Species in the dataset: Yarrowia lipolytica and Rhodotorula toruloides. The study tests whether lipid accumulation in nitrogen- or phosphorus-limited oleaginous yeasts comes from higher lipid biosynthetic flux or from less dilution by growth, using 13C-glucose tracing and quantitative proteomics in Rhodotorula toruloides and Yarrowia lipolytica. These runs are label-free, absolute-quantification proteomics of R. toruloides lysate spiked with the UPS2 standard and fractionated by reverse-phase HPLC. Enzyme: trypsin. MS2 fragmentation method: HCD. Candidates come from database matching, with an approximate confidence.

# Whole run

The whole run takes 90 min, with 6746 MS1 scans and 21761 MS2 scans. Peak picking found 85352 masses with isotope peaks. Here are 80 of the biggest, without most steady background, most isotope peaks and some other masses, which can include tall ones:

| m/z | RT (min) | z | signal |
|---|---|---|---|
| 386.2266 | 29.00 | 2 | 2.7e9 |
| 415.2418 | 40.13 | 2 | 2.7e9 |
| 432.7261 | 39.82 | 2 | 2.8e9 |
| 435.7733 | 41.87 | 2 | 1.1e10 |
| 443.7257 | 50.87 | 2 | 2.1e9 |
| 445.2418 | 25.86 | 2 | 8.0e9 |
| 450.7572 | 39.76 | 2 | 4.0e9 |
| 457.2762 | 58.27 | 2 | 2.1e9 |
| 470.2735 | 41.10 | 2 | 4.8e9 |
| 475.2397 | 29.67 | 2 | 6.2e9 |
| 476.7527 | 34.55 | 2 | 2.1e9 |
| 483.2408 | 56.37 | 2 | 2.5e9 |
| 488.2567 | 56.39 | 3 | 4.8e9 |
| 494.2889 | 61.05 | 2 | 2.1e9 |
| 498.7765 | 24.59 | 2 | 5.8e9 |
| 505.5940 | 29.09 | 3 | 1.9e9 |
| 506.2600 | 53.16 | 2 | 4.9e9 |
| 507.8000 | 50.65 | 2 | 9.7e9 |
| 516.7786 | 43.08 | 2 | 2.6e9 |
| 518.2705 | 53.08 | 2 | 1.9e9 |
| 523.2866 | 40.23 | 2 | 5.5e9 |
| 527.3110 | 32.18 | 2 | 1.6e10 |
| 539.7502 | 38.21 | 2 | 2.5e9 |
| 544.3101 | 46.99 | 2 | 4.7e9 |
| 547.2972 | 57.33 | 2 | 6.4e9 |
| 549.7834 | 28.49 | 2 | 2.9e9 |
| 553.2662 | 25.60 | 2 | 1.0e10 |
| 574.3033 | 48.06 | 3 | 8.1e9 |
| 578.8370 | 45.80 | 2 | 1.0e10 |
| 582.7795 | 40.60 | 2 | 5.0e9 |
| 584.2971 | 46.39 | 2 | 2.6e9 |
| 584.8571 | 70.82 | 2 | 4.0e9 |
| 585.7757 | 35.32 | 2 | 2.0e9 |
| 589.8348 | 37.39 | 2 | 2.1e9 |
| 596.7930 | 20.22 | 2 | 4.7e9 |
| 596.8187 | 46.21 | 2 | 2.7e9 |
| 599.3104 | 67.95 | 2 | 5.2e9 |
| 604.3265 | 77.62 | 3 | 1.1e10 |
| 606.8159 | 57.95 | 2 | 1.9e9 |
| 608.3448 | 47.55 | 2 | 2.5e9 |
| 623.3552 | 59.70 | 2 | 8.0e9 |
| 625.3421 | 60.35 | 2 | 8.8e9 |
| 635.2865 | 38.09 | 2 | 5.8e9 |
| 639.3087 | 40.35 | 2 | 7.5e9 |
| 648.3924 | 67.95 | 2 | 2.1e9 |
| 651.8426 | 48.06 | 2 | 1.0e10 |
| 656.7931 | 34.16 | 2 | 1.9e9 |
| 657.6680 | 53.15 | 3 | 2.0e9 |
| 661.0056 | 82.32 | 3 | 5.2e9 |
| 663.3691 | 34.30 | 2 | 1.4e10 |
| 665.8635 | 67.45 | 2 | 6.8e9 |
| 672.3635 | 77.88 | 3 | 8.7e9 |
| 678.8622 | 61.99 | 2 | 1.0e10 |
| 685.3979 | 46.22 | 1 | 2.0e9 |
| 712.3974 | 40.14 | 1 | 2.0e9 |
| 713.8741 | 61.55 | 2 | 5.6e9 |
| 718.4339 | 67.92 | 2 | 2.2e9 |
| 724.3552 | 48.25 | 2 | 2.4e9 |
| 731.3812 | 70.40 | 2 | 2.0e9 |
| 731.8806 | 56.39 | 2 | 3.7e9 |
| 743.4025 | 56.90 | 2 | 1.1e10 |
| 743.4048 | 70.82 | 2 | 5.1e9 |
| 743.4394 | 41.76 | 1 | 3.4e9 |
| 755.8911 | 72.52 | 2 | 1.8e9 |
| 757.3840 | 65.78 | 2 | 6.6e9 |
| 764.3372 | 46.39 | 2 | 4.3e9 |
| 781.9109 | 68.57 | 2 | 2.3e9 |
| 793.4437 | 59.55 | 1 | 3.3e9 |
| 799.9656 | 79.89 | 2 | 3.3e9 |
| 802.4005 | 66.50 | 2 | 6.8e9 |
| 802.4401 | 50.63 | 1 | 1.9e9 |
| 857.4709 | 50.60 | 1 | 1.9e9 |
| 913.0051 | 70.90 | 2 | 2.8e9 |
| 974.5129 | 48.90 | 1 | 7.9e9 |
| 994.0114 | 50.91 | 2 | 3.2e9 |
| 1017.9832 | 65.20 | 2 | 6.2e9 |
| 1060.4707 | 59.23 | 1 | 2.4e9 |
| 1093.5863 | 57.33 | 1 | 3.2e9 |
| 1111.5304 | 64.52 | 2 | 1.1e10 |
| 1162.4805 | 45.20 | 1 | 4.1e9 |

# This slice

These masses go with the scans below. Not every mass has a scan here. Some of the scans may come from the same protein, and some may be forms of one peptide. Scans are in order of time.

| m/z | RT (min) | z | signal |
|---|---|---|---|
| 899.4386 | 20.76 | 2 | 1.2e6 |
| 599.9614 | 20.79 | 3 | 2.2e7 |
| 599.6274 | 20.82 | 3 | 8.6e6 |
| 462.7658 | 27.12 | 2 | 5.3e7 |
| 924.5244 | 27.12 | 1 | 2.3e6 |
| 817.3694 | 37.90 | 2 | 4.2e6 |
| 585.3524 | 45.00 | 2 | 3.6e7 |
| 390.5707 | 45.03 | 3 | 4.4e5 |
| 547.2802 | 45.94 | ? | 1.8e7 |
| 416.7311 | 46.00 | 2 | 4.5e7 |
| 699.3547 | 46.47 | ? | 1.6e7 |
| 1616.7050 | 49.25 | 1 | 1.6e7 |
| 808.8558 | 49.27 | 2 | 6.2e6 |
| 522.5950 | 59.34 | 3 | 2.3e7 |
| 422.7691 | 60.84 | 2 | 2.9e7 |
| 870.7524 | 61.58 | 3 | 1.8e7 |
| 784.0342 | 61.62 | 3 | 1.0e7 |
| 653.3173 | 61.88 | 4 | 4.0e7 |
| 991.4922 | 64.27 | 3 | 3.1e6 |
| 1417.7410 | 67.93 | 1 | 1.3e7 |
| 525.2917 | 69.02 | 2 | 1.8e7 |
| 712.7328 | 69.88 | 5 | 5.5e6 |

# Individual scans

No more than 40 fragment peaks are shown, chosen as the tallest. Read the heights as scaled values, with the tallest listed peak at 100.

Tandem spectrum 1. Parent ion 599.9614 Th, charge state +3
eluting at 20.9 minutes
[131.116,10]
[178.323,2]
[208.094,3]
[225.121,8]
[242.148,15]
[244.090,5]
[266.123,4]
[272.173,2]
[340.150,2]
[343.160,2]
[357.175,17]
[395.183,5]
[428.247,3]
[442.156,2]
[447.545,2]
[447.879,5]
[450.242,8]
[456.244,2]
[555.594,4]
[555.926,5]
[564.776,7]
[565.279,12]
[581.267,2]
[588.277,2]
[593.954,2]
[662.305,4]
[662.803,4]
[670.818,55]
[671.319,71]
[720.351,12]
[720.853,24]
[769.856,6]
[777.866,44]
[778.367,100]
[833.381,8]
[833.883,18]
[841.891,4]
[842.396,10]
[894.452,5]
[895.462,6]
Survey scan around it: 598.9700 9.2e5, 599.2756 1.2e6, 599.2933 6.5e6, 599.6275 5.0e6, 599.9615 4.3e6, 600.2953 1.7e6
Possible sequences:
- LQDVPDNDQQQSRPR via the M+2 peak 0.99
Source protein: BY PROTMAP: gi|342319625|gb|EGU11572.1| Importin [Rhodotorula glutinis ATCC 204091] (FGENESH: predicted gene_6.146, A0A0K3CEL4)
Labelled peaks:
- b2-NH3, 225.121
- b2, 242.148
- y2, 272.173
- b3-NH3, 340.150
- QDV internal, 343.160
- b3, 357.175
- a4, 428.247
- PDND internal, 442.156
- y7++, 450.242
- b4, 456.244
- y9++, 564.776
- y9++ isotope, 565.279
- y11-NH3++, 662.305
- y11-NH3++ isotope, 662.803
- y11++, 670.818
- y11++ isotope, 671.319
- y12++, 720.351
- y12++ isotope, 720.853
- y13++, 777.866
- y13++ isotope, 778.367
- y14-NH3++, 833.381
- y14-NH3++ isotope, 833.883
- y14++, 841.891
- y14++ isotope, 842.396

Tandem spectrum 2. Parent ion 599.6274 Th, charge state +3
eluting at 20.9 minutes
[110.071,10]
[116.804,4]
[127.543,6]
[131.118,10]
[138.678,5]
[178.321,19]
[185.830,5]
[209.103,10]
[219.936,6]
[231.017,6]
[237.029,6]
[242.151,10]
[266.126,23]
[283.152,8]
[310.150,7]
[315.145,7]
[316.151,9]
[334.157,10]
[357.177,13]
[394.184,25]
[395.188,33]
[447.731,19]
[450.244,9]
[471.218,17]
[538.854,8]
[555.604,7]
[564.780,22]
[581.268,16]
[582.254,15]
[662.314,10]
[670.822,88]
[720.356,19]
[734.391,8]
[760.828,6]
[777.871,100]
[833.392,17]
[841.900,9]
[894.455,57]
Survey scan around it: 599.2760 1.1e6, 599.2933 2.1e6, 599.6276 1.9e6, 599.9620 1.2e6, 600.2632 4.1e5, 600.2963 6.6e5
Possible sequences:
- LQDVPDNDQQQSRPR via the M+1 peak 0.90
Source protein: BY PROTMAP: gi|342319625|gb|EGU11572.1| Importin [Rhodotorula glutinis ATCC 204091] (FGENESH: predicted gene_6.146, A0A0K3CEL4)
Labelled peaks:
- b2, 242.151
- b3, 357.177
- y7++, 450.244
- y9++, 564.780
- y11-NH3++, 662.314
- y11++, 670.822
- y12++, 720.356
- y13++, 777.871
- y14-NH3++, 833.392
- y14++, 841.900

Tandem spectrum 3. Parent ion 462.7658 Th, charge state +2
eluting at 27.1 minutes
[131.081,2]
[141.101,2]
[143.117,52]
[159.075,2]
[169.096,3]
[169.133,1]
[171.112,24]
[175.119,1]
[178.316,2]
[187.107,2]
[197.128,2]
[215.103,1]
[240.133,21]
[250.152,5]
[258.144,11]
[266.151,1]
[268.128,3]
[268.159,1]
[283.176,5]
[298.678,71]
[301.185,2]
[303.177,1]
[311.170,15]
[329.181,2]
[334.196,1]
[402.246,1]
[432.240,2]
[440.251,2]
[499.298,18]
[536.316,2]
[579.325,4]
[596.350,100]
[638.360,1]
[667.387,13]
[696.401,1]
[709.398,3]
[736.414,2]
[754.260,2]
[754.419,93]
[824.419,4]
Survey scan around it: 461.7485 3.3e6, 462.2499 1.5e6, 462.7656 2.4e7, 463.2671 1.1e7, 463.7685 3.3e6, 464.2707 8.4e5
Possible sequences:
- AVSAPPVAGR 0.99
Source protein: FGENESH: predicted gene_6.393 protein (FGENESH: predicted gene_6.393, A0A0K3CGF0)
Labelled peaks:
- SA-CO internal, 131.081
- AP-CO internal, 141.101
- a2, 143.117
- SA internal, 159.075
- AP internal, 169.096
- PV-CO internal, 169.133
- b2, 171.112
- y1, 175.119
- VS internal, 187.107
- PV internal, 197.128
- b3-H2O, 240.133
- y5++, 250.152
- b3, 258.144
- APP internal, 266.151
- y6++, 298.678
- a4, 301.185
- y3, 303.177
- b4-H2O, 311.170
- b4, 329.181
- y7++, 334.196
- y4, 402.246
- y5, 499.298
- y6-NH3, 579.325
- y6, 596.350
- y7, 667.387
- y8-H2O, 736.414
- y8, 754.419

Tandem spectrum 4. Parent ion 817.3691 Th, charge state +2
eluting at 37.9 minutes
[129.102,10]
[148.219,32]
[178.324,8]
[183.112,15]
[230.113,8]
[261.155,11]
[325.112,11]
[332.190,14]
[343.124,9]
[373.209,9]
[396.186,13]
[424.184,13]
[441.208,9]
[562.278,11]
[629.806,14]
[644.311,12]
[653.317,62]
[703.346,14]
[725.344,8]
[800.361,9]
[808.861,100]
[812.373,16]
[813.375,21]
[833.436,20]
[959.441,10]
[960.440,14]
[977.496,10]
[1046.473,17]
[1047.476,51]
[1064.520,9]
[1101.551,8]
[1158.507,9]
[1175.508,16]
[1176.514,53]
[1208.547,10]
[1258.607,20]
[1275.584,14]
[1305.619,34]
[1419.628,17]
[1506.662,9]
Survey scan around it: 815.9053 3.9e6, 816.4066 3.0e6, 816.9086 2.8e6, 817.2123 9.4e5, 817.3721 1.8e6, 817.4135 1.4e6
Possible sequences:
- QSGSVESFSYTEANK 0.99
Source protein: Decapping nuclease (Rt10032_c06g2885, A0A511KES1)
Labelled peaks:
- y1-H2O, 129.102
- y2, 261.155
- y3, 332.190
- b4-NH3, 343.124
- b5-H2O, 441.208
- y5, 562.278
- y6, 725.344
- prec-NH3++, 808.861
- y7, 812.373
- y8, 959.441
- y9, 1046.473
- y10, 1175.508

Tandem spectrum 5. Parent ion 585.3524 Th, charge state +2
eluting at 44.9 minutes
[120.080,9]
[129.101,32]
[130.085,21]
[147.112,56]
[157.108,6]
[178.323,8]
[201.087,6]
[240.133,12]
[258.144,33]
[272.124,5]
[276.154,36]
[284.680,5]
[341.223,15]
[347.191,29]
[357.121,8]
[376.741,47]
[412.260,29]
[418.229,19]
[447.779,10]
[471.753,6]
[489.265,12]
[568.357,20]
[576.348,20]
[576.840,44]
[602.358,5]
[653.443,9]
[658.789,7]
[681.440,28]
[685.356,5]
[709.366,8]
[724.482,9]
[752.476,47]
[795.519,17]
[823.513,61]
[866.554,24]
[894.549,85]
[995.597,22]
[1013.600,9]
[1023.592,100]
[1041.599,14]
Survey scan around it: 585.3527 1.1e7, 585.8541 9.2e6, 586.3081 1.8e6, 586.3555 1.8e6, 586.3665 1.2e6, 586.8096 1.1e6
Possible sequences:
- RGILQLAAAEK 0.99
Source protein: BY PROTMAP: gi|342319625|gb|EGU11572.1| Importin [Rhodotorula glutinis ATCC 204091] (FGENESH: predicted gene_6.146, A0A0K3CEL4)
Labelled peaks:
- y1-H2O, 129.101
- y1-NH3, 130.085
- y1, 147.112
- AE internal, 201.087
- y2-H2O, 258.144
- AAE internal, 272.124
- y2, 276.154
- b5++, 284.680
- b6++, 341.223
- y3, 347.191
- b7++, 376.741
- b8++, 412.260
- y4, 418.229
- b9++, 447.779
- y5, 489.265
- b5, 568.357
- prec-H2O++, 576.348
- prec-NH3++, 576.840
- a6, 653.443
- b6, 681.440
- a7, 724.482
- b7, 752.476
- a8, 795.519
- b8, 823.513
- a9, 866.554
- b9, 894.549
- a10, 995.597
- y10, 1013.600
- b10, 1023.592

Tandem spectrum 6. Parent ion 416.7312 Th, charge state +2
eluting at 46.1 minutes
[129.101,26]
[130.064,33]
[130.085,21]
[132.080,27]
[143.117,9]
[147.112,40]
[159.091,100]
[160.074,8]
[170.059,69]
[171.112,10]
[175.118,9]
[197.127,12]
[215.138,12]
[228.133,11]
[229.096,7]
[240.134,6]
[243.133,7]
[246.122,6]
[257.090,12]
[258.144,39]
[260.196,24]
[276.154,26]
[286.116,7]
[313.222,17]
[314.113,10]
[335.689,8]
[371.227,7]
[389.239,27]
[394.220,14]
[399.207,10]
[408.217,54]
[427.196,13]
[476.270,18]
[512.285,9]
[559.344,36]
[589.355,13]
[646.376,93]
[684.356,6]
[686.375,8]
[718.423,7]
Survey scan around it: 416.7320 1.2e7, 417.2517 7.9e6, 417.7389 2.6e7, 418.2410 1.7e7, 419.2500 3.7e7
Possible sequences:
- WSGLLEK 0.90
Source protein: Nuclear distribution protein PAC1 (PAC1, A0A511KGR0)
Labelled peaks:
- y1-H2O, 129.101
- y1-NH3, 130.085
- GL-CO internal, 143.117
- y1, 147.112
- immonium W, 159.091
- GL internal, 171.112
- LE-CO internal, 215.138
- LE internal, 243.133
- a2, 246.122
- y2-H2O, 258.144
- y2, 276.154
- y3-H2O, 371.227
- y3, 389.239
- prec-NH3++, 408.217
- y5, 559.344
- y6, 646.376

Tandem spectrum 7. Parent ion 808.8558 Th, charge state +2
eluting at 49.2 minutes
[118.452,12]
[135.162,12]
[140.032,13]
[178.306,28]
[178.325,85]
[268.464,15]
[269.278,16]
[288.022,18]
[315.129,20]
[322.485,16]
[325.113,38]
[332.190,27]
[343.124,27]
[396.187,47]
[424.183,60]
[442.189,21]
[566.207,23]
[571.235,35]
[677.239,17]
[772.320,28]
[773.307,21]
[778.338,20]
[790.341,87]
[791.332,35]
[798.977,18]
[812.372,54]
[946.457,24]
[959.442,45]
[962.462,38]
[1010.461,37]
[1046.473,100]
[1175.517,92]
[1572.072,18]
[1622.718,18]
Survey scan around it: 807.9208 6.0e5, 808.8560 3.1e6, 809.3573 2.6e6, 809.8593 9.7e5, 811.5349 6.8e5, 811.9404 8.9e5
Relative to scan 4, this peptide measures about 17.03 Da lighter. The peaks in common include scan 4's y3, y7, y8, y9 and y10.
Possible sequences:
- (pyro)-QSGSVESFSYTEANK 0.90
Source protein: Decapping nuclease (Rt10032_c06g2885, A0A511KES1)
Labelled peaks:
- a4, 315.129
- b4-H2O, 325.113
- y3, 332.190
- b4, 343.124
- b5-H2O, 424.183
- b5, 442.189
- b6, 571.235
- y7, 812.372
- y8, 959.442
- y9, 1046.473
- y10, 1175.517

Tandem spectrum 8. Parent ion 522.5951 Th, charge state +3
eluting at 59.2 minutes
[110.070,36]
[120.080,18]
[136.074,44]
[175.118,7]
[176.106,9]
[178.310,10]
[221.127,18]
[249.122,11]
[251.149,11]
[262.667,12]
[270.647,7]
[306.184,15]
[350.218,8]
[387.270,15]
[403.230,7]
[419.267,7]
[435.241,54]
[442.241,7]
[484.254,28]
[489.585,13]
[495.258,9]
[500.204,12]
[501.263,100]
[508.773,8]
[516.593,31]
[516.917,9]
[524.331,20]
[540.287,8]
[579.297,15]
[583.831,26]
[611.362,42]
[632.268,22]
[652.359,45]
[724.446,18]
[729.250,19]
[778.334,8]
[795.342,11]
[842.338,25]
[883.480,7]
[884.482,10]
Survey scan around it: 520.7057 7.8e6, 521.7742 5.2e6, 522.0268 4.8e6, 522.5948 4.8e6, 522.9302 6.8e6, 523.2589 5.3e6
Possible sequences:
- DM(ox)HAEELLSHVLR 0.99
Source protein: Nuclear distribution protein PAC1 (PAC1, A0A511KGR0)
Labelled peaks:
- immonium H, 110.070
- y1, 175.118
- y4++, 262.667
- y5++, 306.184
- HVL internal, 350.218
- y3, 387.270
- y7++, 419.267
- y11+++, 435.241
- y12+++, 484.254
- prec-CH4SO+++, 501.263
- prec-H2O+++, 516.593
- prec-NH3+++, 516.917
- y4, 524.331
- y10++, 583.831
- y5, 611.362
- y11++, 652.359
- y6, 724.446
- b6, 729.250
- b7-CH4SO, 778.334
- b7, 842.338

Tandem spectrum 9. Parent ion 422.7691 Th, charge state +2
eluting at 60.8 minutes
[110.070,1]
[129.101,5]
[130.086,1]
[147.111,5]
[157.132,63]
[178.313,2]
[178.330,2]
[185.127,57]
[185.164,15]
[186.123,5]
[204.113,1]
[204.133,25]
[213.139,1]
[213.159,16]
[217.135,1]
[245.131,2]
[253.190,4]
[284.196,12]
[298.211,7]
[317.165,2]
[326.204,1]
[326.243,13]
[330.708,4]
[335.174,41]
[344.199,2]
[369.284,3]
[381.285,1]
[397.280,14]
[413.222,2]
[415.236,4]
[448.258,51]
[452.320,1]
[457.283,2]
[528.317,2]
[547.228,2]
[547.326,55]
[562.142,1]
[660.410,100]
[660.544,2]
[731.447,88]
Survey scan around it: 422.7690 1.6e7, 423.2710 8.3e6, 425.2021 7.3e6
Possible sequences:
- IAIVLMGK 0.99
Source protein: 50S ribosomal protein L13 (FGENESH: predicted gene_17.177, A0A0K3CR35)
Labelled peaks:
- y1-H2O, 129.101
- y1-NH3, 130.086
- y1, 147.111
- a2, 157.132
- b2, 185.127
- IV-CO internal, 185.164
- y2-H2O, 186.123
- y2, 204.133
- IV internal, 213.159
- LM-CO internal, 217.135
- LM internal, 245.131
- AIV internal, 284.196
- b3, 298.211
- y3-H2O, 317.165
- IVL internal, 326.243
- y6++, 330.708
- y3, 335.174
- VLM internal, 344.199
- a4, 369.284
- b4, 397.280
- y4, 448.258
- IVLM internal, 457.283
- y5, 547.326
- y6, 660.410
- y7, 731.447

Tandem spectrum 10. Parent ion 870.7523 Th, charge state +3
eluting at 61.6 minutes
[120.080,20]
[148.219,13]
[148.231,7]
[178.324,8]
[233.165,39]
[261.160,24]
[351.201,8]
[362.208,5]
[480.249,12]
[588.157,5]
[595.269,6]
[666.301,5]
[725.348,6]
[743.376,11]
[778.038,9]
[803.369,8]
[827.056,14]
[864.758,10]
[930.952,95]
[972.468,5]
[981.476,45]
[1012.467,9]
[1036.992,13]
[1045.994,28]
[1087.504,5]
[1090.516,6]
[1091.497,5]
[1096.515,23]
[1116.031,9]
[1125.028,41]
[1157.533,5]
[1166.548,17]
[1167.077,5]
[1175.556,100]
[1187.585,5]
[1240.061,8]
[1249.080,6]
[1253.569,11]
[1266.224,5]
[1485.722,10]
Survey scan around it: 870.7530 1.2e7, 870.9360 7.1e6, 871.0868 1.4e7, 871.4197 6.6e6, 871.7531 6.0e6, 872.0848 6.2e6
Possible sequences:
- IFTGTETPYDANIIRDHADEFGK 0.99
Source protein: 50S ribosomal protein L13 (FGENESH: predicted gene_17.177, A0A0K3CR35)
Labelled peaks:
- immonium F, 120.080
- a2, 233.165
- b2, 261.160
- y3, 351.201
- b3, 362.208
- y4, 480.249
- y5, 595.269
- y6, 666.301
- y13++, 743.376
- y7, 803.369
- prec-H2O+++, 864.758
- y16++, 930.952
- y17-H2O++, 972.468
- y17++, 981.476
- y18-H2O++, 1036.992
- y18++, 1045.994
- y19-H2O++, 1087.504
- y19++, 1096.515
- y20-H2O++, 1116.031
- y20++, 1125.028
- y21-H2O++, 1166.548
- y21++, 1175.556
- y10, 1187.585
- y22-H2O++, 1240.061
- y22++, 1249.080
- y13, 1485.722

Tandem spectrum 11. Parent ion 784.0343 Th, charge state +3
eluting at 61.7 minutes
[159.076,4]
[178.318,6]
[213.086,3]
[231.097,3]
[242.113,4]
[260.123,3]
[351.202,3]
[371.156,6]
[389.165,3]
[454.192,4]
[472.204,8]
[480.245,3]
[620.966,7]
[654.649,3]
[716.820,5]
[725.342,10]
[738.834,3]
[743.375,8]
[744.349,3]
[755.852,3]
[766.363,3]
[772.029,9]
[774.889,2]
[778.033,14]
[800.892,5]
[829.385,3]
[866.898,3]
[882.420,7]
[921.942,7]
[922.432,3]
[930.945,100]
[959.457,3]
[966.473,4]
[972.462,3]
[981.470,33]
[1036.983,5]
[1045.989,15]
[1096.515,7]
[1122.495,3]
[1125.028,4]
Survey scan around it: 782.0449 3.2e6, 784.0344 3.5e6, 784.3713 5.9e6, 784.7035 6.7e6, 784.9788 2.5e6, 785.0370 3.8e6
Compared with scan 10, the neutral mass is about 260.15 Da lighter. Recurring here: that scan's y3, y4, y13++, y16++, y17++, y18++, y19++ and y20++.
Possible sequences:
- TGTETPYDANIIRDHADEFGK 0.99
Source protein: 50S ribosomal protein L13 (FGENESH: predicted gene_17.177, A0A0K3CR35)
Labelled peaks:
- b2, 159.076
- TE-H2O internal, 213.086
- TE internal, 231.097
- b3-H2O, 242.113
- b3, 260.123
- y3, 351.202
- b4-H2O, 371.156
- b4, 389.165
- b5-H2O, 472.204
- y4, 480.245
- y13++, 743.375
- prec-H2O+++, 778.033
- y14++, 800.892
- y15++, 882.420
- y16-H2O++, 921.942
- y16-NH3++, 922.432
- y16++, 930.945
- y17-H2O++, 972.462
- y17++, 981.470
- y18-H2O++, 1036.983
- y18++, 1045.989
- y19++, 1096.515
- y20++, 1125.028

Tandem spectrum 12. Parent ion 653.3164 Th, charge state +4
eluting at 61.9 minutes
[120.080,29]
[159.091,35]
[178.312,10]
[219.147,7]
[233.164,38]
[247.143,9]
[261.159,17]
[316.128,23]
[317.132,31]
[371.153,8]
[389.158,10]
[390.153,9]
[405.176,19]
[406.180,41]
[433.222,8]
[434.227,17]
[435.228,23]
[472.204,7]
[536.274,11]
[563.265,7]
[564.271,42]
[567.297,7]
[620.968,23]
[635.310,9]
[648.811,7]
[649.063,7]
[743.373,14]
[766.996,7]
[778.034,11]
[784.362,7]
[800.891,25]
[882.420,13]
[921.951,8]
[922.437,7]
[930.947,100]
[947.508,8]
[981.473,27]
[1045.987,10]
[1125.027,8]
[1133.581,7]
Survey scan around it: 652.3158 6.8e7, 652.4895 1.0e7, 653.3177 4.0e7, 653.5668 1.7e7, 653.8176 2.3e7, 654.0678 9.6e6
The same neutral mass as scan 10, at another charge and at about the same time. The peaks in common include scan 10's b2, y13++, y16++, y17++, y18++ and y20++.
Possible sequences:
- IFTGTETPYDANIIRDHADEFGK 0.90
Source protein: 50S ribosomal protein L13 (FGENESH: predicted gene_17.177, A0A0K3CR35)
Labelled peaks:
- immonium F, 120.080
- a2, 233.164
- b2, 261.159
- y11+++, 434.227
- y16+++, 620.968
- prec-H2O++++, 648.811
- prec-NH3++++, 649.063
- y13++, 743.373
- y14++, 800.891
- y15++, 882.420
- y16-H2O++, 921.951
- y16-NH3++, 922.437
- y16++, 930.947
- y17++, 981.473
- y18++, 1045.987
- y20++, 1125.027

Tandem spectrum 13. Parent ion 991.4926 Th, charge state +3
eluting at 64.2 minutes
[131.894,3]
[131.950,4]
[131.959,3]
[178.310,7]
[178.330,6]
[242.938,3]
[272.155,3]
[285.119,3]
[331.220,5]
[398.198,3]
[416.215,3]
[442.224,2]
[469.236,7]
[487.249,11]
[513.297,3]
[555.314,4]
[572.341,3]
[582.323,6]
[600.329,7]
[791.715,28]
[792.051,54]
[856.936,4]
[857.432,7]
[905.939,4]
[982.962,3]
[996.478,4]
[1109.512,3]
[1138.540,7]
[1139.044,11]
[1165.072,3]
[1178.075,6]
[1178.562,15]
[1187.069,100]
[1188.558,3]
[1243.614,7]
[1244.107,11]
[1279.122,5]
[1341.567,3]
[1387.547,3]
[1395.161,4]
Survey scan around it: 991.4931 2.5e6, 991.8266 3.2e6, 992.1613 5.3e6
Possible sequences:
- LASGSALPPTSYDTGIPSLAAGEAGANGDRR 0.60
- something unlisted 0.40
Source protein: PX domain-containing protein (AAT19DRAFT_12036, A0A2T0AF50), if the peptide is right
Labelled peaks:
- b3, 272.155
- y2, 331.220
- b5-H2O, 398.198
- b5, 416.215
- b6-H2O, 469.236
- b6, 487.249
- a7, 572.341
- b7-H2O, 582.323
- b7, 600.329
- y18++, 856.936
- y18++ isotope, 857.432
- y19-NH3++, 905.939
- y23++, 1138.540
- y23++ isotope, 1139.044
- y24-H2O++, 1178.075
- y24-NH3++, 1178.562
- y24++, 1187.069
- y25++, 1243.614
- y25++ isotope, 1244.107
- y26++, 1279.122

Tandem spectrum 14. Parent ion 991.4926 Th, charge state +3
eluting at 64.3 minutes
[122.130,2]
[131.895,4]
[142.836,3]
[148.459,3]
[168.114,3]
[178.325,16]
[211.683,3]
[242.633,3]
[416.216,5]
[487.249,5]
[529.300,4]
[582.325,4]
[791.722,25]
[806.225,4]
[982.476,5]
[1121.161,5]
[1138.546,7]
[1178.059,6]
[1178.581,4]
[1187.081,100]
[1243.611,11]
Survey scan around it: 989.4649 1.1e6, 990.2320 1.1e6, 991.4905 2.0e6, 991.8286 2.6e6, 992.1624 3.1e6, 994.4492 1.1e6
Possible sequences:
- LASGSALPPTSYDTGIPSLAAGEAGANGDRR 0.60
- something unlisted 0.40
Source protein: PX domain-containing protein (AAT19DRAFT_12036, A0A2T0AF50), if the peptide is right
Labelled peaks:
- b5, 416.216
- b6, 487.249
- b7-H2O, 582.325
- y23++, 1138.546
- y24-H2O++, 1178.059
- y24++, 1187.081
- y25++, 1243.611

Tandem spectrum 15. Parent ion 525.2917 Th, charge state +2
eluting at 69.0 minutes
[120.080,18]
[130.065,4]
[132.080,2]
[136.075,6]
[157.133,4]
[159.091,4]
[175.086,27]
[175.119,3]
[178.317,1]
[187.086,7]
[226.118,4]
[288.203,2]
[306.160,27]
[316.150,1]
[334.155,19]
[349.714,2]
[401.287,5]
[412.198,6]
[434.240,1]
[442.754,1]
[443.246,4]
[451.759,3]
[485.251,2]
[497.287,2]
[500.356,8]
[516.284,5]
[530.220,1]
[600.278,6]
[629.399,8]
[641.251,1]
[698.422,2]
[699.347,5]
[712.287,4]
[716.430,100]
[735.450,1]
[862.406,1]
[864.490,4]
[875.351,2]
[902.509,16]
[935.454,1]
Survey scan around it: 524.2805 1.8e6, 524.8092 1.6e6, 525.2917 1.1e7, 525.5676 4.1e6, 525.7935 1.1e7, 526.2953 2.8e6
Possible sequences:
- FWSEVLIR 0.99
Source protein: RHTO0S11e03664g1_1 (RHTO0S_11e03664g, A0A061B8M6)
Labelled peaks:
- immonium F, 120.080
- immonium W, 159.091
- y1, 175.119
- y2, 288.203
- a2, 306.160
- SEV internal, 316.150
- b2, 334.155
- y6-H2O++, 349.714
- y3, 401.287
- y7-H2O++, 442.754
- y7-NH3++, 443.246
- y7++, 451.759
- y4, 500.356
- prec-H2O++, 516.284
- y5, 629.399
- y6-H2O, 698.422
- y6, 716.430
- y7, 902.509
Likely interfering peptide: HC(nem)FQAYVDYFR [z=3] - y3 485.251, y4 600.278, b4 641.251, y5 699.347, b5 712.287, y6 862.406, b6 875.351

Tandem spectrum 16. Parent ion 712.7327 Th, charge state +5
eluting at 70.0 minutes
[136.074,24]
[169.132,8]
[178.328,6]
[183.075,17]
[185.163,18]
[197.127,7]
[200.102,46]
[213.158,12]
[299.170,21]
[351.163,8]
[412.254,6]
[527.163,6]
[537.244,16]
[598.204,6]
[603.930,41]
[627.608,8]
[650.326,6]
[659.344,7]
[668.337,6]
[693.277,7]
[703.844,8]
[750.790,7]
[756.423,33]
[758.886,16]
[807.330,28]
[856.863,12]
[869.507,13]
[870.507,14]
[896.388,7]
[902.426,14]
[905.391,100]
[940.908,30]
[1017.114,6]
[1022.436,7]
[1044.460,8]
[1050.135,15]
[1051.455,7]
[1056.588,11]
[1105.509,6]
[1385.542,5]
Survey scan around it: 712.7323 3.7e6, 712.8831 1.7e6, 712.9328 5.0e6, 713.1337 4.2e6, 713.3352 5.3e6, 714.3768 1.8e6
Possible sequences: unknown

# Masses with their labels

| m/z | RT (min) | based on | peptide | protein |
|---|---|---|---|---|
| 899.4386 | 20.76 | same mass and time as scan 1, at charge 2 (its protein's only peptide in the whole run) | LQDVPDNDQQQSRPR via the M+2 peak | BY PROTMAP: gi|342319625|gb|EGU11572.1| Importin [Rhodotorula glutinis ATCC 204091] (A0A0K3CEL4) (rests on one peptide) |
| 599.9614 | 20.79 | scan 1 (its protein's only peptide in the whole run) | LQDVPDNDQQQSRPR via the M+2 peak | BY PROTMAP: gi|342319625|gb|EGU11572.1| Importin [Rhodotorula glutinis ATCC 204091] (A0A0K3CEL4) (rests on one peptide) |
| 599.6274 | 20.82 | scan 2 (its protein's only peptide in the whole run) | LQDVPDNDQQQSRPR via the M+1 peak | BY PROTMAP: gi|342319625|gb|EGU11572.1| Importin [Rhodotorula glutinis ATCC 204091] (A0A0K3CEL4) (rests on one peptide) |
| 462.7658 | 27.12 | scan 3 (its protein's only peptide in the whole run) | AVSAPPVAGR | FGENESH: predicted gene_6.393 protein (A0A0K3CGF0) (rests on one peptide) |
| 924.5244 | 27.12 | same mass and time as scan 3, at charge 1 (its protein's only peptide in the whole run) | AVSAPPVAGR | FGENESH: predicted gene_6.393 protein (A0A0K3CGF0) (rests on one peptide) |
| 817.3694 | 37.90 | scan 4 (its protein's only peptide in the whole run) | QSGSVESFSYTEANK | Decapping nuclease (A0A511KES1) (rests on one peptide) |
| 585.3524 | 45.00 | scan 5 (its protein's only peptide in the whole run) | RGILQLAAAEK | BY PROTMAP: gi|342319625|gb|EGU11572.1| Importin [Rhodotorula glutinis ATCC 204091] (A0A0K3CEL4) (rests on one peptide) |
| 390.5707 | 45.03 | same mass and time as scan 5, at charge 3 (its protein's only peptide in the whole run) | RGILQLAAAEK | BY PROTMAP: gi|342319625|gb|EGU11572.1| Importin [Rhodotorula glutinis ATCC 204091] (A0A0K3CEL4) (rests on one peptide) |
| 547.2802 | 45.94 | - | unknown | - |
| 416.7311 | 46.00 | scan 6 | WSGLLEK | PAC1 |
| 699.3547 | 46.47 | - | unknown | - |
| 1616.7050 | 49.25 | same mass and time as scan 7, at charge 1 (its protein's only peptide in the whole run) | (pyro)-QSGSVESFSYTEANK | Decapping nuclease (A0A511KES1) (rests on one peptide) |
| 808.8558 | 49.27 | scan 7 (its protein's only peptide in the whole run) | (pyro)-QSGSVESFSYTEANK | Decapping nuclease (A0A511KES1) (rests on one peptide) |
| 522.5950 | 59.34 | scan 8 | DM(ox)HAEELLSHVLR | PAC1 |
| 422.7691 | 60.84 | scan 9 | IAIVLMGK | 50S ribosomal protein L13 (A0A0K3CR35) |
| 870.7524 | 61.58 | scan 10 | IFTGTETPYDANIIRDHADEFGK | 50S ribosomal protein L13 (A0A0K3CR35) |
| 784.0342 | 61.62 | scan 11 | TGTETPYDANIIRDHADEFGK | 50S ribosomal protein L13 (A0A0K3CR35) |
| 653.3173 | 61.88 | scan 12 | IFTGTETPYDANIIRDHADEFGK | 50S ribosomal protein L13 (A0A0K3CR35) |
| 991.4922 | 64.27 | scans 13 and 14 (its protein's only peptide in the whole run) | LASGSALPPTSYDTGIPSLAAGEAGANGDRR (uncertain) | PX domain-containing protein (A0A2T0AF50), if the peptide is right (rests on one peptide) |
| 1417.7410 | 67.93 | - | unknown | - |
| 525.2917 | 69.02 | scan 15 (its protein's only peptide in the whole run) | FWSEVLIR | RHTO0S11e03664g1_1 (A0A061B8M6) (rests on one peptide) |
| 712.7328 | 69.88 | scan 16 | unknown | - |

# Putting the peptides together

- Scans 1, 2 and 5: 2 peptides of BY PROTMAP: gi|342319625|gb|EGU11572.1| Importin [Rhodotorula glutinis ATCC 204091] (FGENESH: predicted gene_6.146, A0A0K3CEL4). These scans cover residues 29-43 and 444-454 of its 478 residues.
- Scans 6 and 8: 2 peptides of Nuclear distribution protein PAC1 (PAC1, A0A511KGR0). These scans cover residues 50-56 and 480-492 of its 857 residues.
- Scans 9, 10, 11 and 12: 3 peptides of 50S ribosomal protein L13 (FGENESH: predicted gene_17.177, A0A0K3CR35). These scans cover residues 38-45 and 130-152 of its 174 residues.